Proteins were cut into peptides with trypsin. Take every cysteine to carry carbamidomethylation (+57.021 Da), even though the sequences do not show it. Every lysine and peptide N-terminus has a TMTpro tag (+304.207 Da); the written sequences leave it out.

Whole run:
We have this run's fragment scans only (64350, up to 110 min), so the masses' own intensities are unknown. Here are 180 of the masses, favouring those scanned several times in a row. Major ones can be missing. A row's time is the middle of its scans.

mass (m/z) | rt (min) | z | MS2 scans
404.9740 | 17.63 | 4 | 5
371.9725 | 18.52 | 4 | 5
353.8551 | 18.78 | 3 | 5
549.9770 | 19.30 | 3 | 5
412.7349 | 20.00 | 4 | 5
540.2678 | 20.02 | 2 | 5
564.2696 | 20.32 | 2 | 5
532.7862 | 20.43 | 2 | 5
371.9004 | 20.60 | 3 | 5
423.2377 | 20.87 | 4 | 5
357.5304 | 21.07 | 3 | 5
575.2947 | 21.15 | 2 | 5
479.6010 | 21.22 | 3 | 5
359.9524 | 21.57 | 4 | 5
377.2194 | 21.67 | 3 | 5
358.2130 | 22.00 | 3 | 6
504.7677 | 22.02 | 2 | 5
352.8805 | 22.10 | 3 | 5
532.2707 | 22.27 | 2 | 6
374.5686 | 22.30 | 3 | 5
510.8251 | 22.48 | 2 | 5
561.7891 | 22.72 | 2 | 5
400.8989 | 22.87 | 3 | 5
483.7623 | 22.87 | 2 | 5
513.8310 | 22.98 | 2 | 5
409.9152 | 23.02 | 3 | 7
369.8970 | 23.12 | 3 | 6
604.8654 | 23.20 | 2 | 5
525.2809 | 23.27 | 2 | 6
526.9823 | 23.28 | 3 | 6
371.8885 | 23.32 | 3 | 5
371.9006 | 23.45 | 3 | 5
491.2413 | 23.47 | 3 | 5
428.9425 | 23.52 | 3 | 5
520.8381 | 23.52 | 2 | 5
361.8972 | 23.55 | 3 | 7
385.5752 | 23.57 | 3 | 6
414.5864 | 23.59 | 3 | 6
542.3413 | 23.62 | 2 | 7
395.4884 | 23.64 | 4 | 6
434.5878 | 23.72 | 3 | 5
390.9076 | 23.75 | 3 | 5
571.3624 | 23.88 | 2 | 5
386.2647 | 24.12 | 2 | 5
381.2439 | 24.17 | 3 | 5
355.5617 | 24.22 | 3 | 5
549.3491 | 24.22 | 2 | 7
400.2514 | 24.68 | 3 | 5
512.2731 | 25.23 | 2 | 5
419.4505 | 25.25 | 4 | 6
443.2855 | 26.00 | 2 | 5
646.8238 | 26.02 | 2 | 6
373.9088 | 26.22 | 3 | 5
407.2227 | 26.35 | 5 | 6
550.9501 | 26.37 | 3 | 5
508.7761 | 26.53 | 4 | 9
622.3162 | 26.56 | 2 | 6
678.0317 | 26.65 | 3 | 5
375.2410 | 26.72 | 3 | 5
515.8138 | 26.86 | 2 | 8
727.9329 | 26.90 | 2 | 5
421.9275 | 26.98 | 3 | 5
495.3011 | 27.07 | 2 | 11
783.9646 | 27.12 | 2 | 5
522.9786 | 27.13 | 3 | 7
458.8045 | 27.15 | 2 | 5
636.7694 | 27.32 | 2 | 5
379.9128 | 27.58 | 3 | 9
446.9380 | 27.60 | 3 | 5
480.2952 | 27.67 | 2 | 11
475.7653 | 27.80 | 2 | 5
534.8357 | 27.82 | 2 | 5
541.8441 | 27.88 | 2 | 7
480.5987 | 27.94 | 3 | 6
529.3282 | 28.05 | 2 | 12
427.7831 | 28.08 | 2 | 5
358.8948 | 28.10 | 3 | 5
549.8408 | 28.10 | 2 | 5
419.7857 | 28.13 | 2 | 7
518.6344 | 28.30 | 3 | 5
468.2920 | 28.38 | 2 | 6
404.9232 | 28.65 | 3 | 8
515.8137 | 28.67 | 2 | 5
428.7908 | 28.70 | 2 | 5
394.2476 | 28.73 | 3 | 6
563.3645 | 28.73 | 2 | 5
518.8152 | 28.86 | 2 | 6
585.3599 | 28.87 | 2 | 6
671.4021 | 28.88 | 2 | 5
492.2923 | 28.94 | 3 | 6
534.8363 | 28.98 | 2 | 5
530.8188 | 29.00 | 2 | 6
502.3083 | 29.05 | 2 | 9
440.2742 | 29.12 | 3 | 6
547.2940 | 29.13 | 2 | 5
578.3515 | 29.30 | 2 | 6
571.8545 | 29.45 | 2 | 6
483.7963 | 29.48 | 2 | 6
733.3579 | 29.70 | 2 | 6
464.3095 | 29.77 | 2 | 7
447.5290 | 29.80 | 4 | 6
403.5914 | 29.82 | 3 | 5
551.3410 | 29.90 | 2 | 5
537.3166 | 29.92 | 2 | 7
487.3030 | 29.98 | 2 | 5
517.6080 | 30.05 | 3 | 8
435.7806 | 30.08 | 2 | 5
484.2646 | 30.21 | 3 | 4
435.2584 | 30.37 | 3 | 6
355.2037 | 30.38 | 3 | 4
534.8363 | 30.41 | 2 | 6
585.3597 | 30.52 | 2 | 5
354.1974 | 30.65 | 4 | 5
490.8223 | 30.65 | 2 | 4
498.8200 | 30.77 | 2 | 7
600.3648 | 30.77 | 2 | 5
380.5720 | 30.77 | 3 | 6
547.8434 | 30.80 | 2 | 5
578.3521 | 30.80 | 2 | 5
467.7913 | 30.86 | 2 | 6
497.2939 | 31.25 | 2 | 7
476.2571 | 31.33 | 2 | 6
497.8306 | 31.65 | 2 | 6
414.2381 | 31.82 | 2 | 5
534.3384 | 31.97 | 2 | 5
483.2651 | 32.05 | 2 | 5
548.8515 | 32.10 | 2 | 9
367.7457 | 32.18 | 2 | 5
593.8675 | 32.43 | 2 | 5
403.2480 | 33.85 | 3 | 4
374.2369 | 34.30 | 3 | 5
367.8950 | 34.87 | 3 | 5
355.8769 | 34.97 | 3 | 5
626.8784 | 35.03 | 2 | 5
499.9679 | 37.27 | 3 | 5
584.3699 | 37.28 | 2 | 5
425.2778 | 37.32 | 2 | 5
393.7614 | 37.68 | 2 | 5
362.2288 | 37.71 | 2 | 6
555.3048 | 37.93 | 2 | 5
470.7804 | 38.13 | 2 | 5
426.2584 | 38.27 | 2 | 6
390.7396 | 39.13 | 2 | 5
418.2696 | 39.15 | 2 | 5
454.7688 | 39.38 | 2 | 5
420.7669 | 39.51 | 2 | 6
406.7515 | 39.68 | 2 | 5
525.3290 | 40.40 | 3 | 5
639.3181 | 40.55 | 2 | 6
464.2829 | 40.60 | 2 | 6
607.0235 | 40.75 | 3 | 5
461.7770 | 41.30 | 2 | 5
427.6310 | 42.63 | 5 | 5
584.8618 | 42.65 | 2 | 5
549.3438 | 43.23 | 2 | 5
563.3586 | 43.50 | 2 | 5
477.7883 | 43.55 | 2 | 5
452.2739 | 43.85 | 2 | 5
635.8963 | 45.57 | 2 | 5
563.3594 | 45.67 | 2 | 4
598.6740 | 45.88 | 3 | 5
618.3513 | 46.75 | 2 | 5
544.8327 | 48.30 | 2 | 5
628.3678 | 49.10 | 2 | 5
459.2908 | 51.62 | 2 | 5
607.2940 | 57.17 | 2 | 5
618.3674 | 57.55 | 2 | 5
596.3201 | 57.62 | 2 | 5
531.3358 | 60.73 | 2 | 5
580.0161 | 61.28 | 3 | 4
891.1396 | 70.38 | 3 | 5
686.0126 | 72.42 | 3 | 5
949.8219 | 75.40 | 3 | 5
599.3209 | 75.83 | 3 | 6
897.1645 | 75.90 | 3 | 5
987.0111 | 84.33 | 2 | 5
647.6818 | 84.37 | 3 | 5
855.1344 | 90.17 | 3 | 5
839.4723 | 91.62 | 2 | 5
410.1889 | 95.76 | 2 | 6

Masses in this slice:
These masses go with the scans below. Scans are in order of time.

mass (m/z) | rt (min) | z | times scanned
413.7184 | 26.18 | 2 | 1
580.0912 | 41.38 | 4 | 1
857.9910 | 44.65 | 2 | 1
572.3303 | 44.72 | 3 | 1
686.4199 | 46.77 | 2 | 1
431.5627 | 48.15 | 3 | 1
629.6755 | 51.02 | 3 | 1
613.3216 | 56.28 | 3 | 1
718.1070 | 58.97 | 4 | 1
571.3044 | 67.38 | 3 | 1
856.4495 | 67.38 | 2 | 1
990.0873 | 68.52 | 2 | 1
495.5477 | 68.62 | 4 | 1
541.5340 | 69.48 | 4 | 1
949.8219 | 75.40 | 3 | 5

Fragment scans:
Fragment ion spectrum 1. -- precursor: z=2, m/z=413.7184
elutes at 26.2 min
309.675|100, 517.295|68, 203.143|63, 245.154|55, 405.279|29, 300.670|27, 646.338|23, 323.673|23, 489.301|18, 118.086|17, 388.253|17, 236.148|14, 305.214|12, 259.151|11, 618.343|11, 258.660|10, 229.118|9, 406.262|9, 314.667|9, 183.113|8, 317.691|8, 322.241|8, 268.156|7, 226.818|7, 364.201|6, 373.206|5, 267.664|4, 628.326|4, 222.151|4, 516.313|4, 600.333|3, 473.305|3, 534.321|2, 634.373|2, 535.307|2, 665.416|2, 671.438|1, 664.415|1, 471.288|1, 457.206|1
Plausible peptides: not identified

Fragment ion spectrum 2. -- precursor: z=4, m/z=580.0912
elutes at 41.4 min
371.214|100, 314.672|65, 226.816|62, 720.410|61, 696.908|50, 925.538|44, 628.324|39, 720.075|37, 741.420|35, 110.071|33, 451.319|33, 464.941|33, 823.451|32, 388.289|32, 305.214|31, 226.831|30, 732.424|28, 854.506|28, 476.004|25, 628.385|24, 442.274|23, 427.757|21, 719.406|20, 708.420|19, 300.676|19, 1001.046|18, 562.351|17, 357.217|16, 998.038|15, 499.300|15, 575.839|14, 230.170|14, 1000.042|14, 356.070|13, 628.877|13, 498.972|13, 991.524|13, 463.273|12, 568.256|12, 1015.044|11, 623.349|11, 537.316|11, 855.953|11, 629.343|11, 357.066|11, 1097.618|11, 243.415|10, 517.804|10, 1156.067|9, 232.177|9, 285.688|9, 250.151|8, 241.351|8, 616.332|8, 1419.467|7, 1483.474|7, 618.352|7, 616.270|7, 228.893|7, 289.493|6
Plausible peptides: {"HGELLAHKDEQK": "99%"}
Explained peaks:
imm H 110.071
b2++ 250.151
intact tag 305.214
b3++ 314.672
b4++ 371.214
b5++ 427.757
b1 442.274
y1 451.319
b6++ 463.273
y6+++ 464.941
b8+++ 498.972
b9+++ 537.316
y2-NH3 562.351
parent-NH3++++ 575.839
y6++ 696.908
y3 708.420
y7++ 732.424
b4 741.420
y4 823.451
b5 854.506
b6 925.538

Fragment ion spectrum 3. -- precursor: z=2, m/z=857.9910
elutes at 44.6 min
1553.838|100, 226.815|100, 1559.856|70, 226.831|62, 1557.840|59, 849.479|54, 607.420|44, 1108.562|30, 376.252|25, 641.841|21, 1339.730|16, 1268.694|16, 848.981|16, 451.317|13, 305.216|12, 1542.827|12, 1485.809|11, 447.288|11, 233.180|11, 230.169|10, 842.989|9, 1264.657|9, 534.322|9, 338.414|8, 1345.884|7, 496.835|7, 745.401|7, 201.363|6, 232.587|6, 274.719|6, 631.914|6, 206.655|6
Plausible peptides: {"AASSQMLDRK": "99%"}
Explained peaks:
intact tag 305.216
b1 376.252
b2 447.288
y1 451.317
b3 534.322
y2 607.420
parent-H2O++ 848.981
parent-NH3++ 849.479
b8 1108.562
b9 1264.657
y8 1268.694
y9 1339.730

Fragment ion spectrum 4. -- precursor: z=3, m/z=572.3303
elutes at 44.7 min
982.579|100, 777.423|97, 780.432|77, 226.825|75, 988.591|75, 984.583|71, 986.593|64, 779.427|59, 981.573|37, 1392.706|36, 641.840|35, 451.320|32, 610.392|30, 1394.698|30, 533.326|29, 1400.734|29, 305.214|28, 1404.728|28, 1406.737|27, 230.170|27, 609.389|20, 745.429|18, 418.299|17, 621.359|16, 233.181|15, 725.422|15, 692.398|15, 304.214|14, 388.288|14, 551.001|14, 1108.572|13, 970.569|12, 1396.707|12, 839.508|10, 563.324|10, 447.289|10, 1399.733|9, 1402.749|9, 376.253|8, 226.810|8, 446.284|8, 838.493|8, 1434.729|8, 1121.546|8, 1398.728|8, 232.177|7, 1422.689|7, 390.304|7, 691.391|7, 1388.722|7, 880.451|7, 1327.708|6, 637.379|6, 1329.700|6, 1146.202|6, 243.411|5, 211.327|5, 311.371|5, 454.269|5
Same neutral mass as scan 3, at another charge and at about the same time. Recurring here: that scan's b1, b2, b8 and y1.
Plausible peptides: {"AASSQMLDRK": "90%"}
Explained peaks:
y2++ 304.214
intact tag 305.214
b1 376.253
b2 447.289
y1 451.320
b4 621.359
b6 880.451
b8 1108.572

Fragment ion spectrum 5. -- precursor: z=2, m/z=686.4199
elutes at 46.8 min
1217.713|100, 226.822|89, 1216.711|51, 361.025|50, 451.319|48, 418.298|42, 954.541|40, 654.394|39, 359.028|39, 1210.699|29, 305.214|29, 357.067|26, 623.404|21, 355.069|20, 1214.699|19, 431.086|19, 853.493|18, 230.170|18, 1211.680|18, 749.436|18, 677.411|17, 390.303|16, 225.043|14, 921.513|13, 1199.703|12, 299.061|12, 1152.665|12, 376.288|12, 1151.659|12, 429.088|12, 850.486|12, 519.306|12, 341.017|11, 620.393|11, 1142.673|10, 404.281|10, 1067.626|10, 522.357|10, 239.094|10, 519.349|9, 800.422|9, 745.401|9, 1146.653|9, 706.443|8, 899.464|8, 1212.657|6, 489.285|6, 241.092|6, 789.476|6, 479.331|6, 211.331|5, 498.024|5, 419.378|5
Plausible peptides: {"ITTQ[Deamidated]TAK": "99%"}
Explained peaks:
intact tag 305.214
a1 390.303
b1 418.298
y1 451.319
b2 519.349
y2 522.357
b3 620.393
y3 623.404
parent-H2O++ 677.411
b4 749.436
b5 850.486
y5 853.493
b6 921.513
y6 954.541

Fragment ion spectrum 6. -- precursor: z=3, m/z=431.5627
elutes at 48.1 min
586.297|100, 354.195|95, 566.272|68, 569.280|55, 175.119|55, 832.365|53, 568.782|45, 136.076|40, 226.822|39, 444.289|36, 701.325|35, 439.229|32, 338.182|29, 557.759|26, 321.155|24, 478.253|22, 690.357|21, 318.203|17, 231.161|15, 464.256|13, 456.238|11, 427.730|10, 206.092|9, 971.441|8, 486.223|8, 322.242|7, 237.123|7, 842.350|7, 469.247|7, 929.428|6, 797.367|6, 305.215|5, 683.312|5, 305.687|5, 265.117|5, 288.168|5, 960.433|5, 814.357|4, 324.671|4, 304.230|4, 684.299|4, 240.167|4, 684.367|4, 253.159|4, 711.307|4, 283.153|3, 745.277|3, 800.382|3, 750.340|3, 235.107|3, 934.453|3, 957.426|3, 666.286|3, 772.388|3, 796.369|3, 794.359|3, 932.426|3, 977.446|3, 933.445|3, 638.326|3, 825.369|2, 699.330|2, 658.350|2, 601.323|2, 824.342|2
Plausible peptides: {"RMDFTYR": "99%"}
Explained peaks:
imm Y 136.076
y1 175.119
b1++ 231.161
int TY-CO 237.123
int TY 265.117
b2-NH3++ 288.168
intact tag 305.215
y2-NH3 321.155
y2 338.182
b3++ 354.195
b4++ 427.730
y3 439.229
b5-H2O++ 469.247
b5++ 478.253
y4 586.297
y5-H2O 683.312
y5-NH3 684.299
b3-NH3 690.357
y5 701.325
y6-H2O 814.357
y6 832.365

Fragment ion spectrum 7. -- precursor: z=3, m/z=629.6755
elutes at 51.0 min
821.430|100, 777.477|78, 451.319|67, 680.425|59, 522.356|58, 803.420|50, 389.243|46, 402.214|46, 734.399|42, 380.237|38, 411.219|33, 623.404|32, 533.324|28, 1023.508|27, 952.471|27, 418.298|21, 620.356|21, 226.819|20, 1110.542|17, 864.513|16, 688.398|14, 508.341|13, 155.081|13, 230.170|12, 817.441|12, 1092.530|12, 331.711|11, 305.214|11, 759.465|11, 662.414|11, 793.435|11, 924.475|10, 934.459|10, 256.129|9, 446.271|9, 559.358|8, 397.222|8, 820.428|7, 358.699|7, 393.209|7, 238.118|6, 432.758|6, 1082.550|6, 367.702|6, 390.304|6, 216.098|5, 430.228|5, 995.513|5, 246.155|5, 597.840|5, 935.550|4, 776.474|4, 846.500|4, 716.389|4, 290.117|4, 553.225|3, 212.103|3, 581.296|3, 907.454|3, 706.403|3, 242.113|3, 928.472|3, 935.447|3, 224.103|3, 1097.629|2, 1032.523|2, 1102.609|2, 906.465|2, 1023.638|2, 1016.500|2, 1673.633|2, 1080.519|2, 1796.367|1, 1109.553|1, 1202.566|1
Plausible peptides: {"IDSNSMASPGTAK": "99%"}
Explained peaks:
int PG 155.081
int SPG-H2O 224.103
int ASP-H2O 238.118
int SPG 242.113
int ASP 256.129
int SMA 290.117
intact tag 305.214
y4-H2O++ 331.711
y5-H2O++ 380.237
y5++ 389.243
a1 390.304
b1 418.298
y6++ 432.758
y1 451.319
y2 522.356
b2 533.324
b3 620.356
y3 623.404
y4-H2O 662.414
y4 680.425
a4 706.403
b4-H2O 716.389
b4 734.399
y5-H2O 759.465
y5 777.477
a5 793.435
b5-H2O 803.420
b5 821.430
y6-H2O 846.500
y6 864.513
a6 924.475
b6-H2O 934.459
b6-NH3 935.447
y7 935.550
b6 952.471
a7 995.513
b7 1023.508
a8 1082.550
b8-H2O 1092.530
b8 1110.542

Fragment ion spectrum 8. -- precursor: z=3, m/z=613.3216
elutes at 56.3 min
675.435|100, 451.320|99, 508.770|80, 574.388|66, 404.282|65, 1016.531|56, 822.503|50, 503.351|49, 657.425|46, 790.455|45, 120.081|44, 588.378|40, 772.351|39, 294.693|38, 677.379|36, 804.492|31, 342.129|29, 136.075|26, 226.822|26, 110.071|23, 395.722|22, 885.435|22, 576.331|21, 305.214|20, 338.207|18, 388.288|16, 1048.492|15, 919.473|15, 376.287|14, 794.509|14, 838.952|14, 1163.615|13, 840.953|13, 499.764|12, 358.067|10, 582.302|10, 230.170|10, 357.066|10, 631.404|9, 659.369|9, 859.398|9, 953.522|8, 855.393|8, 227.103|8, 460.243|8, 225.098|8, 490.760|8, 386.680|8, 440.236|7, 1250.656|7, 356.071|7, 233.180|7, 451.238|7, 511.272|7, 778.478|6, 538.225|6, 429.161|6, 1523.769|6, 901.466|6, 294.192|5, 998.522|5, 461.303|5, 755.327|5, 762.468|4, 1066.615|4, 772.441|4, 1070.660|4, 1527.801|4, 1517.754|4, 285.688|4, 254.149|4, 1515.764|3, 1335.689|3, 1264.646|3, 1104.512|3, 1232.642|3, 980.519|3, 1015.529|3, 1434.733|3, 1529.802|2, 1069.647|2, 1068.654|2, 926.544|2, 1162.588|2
Plausible peptides: {"VGDTLYLCTAHQR": "99%"}
Explained peaks:
imm H 110.071
imm Y 136.075
intact tag 305.214
a1 376.287
y6++ 386.680
b1 404.282
y3 440.236
b2 461.303
y4 511.272
b3 576.331
b4-H2O 659.369
b4 677.379
y6-NH3 755.327
a5 762.468
y6 772.351
b5 790.455
y7 885.435
b6 953.522
y8 1048.492
b7 1066.615
Probably mixed in: VVATFPEDSHK, charge 3, m/z 613.35; its peaks: y1 451.320, b2 503.351, b3 574.388, y2 588.378, b4 675.435, b5 822.503, y5 919.473, y6 1016.531, b9 1250.656, y8 1264.646, y9 1335.689

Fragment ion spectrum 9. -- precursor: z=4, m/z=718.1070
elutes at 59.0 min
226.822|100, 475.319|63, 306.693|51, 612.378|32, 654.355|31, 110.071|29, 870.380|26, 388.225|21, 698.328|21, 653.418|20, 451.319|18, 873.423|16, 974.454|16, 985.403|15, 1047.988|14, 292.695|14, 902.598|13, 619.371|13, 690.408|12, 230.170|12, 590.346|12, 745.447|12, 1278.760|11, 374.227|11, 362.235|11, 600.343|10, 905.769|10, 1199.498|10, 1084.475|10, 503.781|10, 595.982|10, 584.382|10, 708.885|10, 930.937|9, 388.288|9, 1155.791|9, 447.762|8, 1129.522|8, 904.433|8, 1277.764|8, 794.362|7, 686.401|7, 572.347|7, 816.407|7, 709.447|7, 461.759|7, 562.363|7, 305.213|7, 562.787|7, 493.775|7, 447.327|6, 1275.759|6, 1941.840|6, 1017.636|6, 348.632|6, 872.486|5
Plausible peptides: {"GLHYFSDNKDVDGDQTYMR": "99%"}
Explained peaks:
imm H 110.071
intact tag 305.213
b3++ 306.693
b1 362.235
b4++ 388.225
a2 447.327
b5++ 461.759
b2 475.319
b7++ 562.787
a3 584.382
b10+++ 595.982
b3 612.378
y5 698.328
y11++ 816.407
y7 870.380
y12++ 873.423
y13++ 930.937
y14++ 974.454
y8 985.403
y15++ 1047.988
y9 1084.475
y16++ 1129.522
y10 1199.498

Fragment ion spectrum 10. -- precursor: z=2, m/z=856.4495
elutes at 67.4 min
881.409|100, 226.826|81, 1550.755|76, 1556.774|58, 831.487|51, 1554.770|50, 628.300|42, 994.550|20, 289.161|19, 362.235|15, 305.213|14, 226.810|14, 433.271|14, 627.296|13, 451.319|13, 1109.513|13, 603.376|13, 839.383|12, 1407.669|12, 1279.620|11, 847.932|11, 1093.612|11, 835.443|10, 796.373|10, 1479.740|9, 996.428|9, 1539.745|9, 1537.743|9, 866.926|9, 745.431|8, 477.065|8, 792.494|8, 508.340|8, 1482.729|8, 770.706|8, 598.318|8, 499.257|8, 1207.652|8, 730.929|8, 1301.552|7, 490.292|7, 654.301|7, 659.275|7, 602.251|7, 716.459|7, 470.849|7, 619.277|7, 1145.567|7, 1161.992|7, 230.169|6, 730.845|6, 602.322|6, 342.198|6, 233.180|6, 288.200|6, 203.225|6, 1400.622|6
Plausible peptides: {"GAGLLDYVNSENR": "99%"}
Explained peaks:
y2 289.161
intact tag 305.213
int LLD 342.198
b1 362.235
b2 433.271
b3 490.292
y5-NH3 602.251
b4 603.376
y5 619.277
b5 716.459
b6 831.487
parent-NH3++ 847.932
y7 881.409
b7 994.550
y8 996.428
b8 1093.612
y9 1109.513
b9 1207.652
y11 1279.620

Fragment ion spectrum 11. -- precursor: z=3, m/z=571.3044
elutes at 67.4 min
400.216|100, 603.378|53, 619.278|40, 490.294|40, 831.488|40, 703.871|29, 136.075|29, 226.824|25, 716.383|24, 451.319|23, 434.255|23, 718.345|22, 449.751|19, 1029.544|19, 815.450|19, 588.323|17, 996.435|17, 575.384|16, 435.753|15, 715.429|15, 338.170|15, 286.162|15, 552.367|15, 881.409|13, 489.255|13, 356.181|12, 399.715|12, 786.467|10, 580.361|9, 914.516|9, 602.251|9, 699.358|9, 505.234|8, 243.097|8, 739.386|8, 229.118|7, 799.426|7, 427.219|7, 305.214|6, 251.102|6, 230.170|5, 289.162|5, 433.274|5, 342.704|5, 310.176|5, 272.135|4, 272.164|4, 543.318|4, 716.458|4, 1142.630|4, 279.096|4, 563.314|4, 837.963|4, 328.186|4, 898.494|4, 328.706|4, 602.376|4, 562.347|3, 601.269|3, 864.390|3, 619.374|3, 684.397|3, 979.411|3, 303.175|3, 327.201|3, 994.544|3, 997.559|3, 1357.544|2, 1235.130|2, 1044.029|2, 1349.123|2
Same neutral mass as scan 10, in a different charge state and at about the same time. The peaks in common include scan 10's b4, b5, b6, b7, y2, y5, y7 and y8.
Plausible peptides: {"GAGLLDYVNSENR": "99%"}
Explained peaks:
imm Y 136.075
y2-NH3 272.135
y2 289.162
intact tag 305.214
b2 433.274
b3 490.294
y4 505.234
a4 575.384
y5-H2O 601.269
y5-NH3 602.251
b4 603.378
y5 619.278
b5 716.458
y6 718.345
b6 831.488
y7-NH3 864.390
y7 881.409
y8-NH3 979.411
b7 994.544
y8 996.435
Probably mixed in: EHLDVVQVWAGR, charge 3, m/z 571.65; its peaks: y3 303.175, y4 489.255, y5 588.323, b3 684.397, y6 716.383, b4 799.426, y7 815.450, b5 898.494, y8 914.516, b6 997.559, y9 1029.544, y10 1142.630

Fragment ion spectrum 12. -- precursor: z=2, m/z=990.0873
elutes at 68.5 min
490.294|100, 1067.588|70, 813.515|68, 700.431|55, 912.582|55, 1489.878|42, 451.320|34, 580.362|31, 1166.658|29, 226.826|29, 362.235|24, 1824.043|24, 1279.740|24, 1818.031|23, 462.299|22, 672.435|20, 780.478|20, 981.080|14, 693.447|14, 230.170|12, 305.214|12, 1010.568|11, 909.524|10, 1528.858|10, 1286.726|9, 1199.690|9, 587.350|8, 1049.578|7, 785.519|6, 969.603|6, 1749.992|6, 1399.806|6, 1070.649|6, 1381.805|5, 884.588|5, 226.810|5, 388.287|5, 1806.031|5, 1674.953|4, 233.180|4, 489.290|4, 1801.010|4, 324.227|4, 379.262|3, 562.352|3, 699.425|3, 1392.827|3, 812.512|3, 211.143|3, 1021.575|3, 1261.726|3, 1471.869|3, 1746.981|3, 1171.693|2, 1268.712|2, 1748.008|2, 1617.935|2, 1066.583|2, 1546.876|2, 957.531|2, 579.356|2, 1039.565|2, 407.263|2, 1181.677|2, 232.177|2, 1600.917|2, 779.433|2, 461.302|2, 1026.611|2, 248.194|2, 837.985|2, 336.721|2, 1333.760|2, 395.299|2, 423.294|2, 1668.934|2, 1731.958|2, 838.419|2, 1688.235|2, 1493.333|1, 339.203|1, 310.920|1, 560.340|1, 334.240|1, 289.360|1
Plausible peptides: {"GQPILVGTESIEK": "99%"}
Explained peaks:
int PI 211.143
intact tag 305.214
int PIL 324.227
a1 334.240
int QPI 339.203
b1 362.235
int PILV 423.294
y1 451.320
a2 462.299
b2 490.294
y2-H2O 562.352
y2 580.362
b3 587.350
a4 672.435
y3 693.447
b4 700.431
y4 780.478
a5 785.519
b5 813.515
a6 884.588
y5 909.524
b6 912.582
b7 969.603
parent-H2O++ 981.080
y6 1010.568
y7-H2O 1049.578
y7 1067.588
b8 1070.649
y8 1166.658
a9 1171.693
b9-H2O 1181.677
b9 1199.690
y9-H2O 1261.726
b10-H2O 1268.712
y9 1279.740
b10 1286.726
b11-H2O 1381.805
y10 1392.827
b11 1399.806
y11-H2O 1471.869
y11 1489.878
b12 1528.858
y12-NH3 1600.917
y12 1617.935

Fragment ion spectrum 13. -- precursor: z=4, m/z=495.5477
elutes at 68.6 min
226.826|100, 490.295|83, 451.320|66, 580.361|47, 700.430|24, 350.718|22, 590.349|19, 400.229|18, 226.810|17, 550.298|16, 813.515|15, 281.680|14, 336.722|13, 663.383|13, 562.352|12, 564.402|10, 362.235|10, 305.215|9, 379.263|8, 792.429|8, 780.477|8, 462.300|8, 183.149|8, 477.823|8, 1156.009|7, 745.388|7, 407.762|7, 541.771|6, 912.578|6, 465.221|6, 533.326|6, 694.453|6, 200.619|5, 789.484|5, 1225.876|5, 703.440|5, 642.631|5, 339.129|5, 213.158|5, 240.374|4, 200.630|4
Same neutral mass as scan 12, in a different charge state and at about the same time. Recurring here: that scan's b1, b2, b4, b5, b6, y1, y2 and y4.
Plausible peptides: {"GQPILVGTESIEK": "99%"}
Explained peaks:
int LV 213.158
y2-H2O++ 281.680
intact tag 305.215
b1 362.235
y1 451.320
a2 462.300
b2 490.295
y2-H2O 562.352
y2 580.361
b4 700.430
y4 780.477
b5 813.515
b6 912.578

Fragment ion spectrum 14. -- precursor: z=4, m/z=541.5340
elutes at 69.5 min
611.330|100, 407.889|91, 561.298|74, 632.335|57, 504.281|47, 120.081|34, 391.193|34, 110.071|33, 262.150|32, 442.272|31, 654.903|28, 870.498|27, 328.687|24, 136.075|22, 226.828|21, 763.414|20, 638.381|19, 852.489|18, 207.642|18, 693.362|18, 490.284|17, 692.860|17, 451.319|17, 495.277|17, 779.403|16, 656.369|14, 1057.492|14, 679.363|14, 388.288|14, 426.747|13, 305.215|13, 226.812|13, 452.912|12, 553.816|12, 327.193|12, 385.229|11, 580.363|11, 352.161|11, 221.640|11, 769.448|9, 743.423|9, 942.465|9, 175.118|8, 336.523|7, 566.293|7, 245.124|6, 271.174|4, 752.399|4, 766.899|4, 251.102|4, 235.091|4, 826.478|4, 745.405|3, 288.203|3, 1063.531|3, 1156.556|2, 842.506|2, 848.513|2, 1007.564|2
Plausible peptides: {"HVDLTHVDYFAGIESR": "99%"}
Explained peaks:
imm H 110.071
imm F 120.081
imm Y 136.075
y1 175.118
b1++ 221.640
y2-NH3 245.124
y2 262.150
b2++ 271.174
intact tag 305.215
b3++ 328.687
b6+++ 336.523
int HVD 352.161
b4++ 385.229
y3 391.193
b8+++ 407.889
b5-H2O++ 426.747
b1 442.272
b6-H2O++ 495.277
y4 504.281
b7++ 553.816
y5 561.298
b8++ 611.330
y6 632.335
b3 656.369
b9++ 692.860
b9++ 13C 693.362
b4 769.448
y7 779.403
a5 842.506
b5-H2O 852.489
b5 870.498
y8 942.465
b6 1007.564
y9 1057.492
y10 1156.556

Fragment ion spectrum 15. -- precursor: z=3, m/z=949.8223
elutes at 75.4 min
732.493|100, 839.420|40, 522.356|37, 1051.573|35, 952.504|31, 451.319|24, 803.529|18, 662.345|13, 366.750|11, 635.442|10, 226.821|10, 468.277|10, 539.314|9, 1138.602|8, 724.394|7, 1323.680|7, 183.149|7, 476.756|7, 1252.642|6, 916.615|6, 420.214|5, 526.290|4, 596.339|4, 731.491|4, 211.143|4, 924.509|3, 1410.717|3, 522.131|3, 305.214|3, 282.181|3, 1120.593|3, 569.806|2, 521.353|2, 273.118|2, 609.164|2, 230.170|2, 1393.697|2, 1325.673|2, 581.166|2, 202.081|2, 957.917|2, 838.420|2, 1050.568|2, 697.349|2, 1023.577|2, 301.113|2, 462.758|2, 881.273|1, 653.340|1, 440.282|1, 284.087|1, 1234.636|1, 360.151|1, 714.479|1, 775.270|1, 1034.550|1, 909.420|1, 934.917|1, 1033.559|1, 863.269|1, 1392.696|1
Plausible peptides: no peptide assigned

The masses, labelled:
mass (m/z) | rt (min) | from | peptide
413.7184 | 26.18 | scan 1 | unlabelled
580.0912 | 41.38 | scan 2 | HGELLAHKDEQK
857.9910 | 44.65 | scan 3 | AASSQMLDRK
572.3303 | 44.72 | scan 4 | AASSQMLDRK
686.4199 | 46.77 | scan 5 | ITTQ[Deamidated]TAK
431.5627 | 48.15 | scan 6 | RMDFTYR
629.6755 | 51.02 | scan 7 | IDSNSMASPGTAK
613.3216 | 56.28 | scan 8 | VGDTLYLCTAHQR
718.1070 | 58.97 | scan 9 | GLHYFSDNKDVDGDQTYMR
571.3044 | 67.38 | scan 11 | GAGLLDYVNSENR
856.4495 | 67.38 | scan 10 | GAGLLDYVNSENR
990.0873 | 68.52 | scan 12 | GQPILVGTESIEK
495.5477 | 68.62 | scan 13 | GQPILVGTESIEK
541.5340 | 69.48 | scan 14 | HVDLTHVDYFAGIESR
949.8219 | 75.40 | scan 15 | unlabelled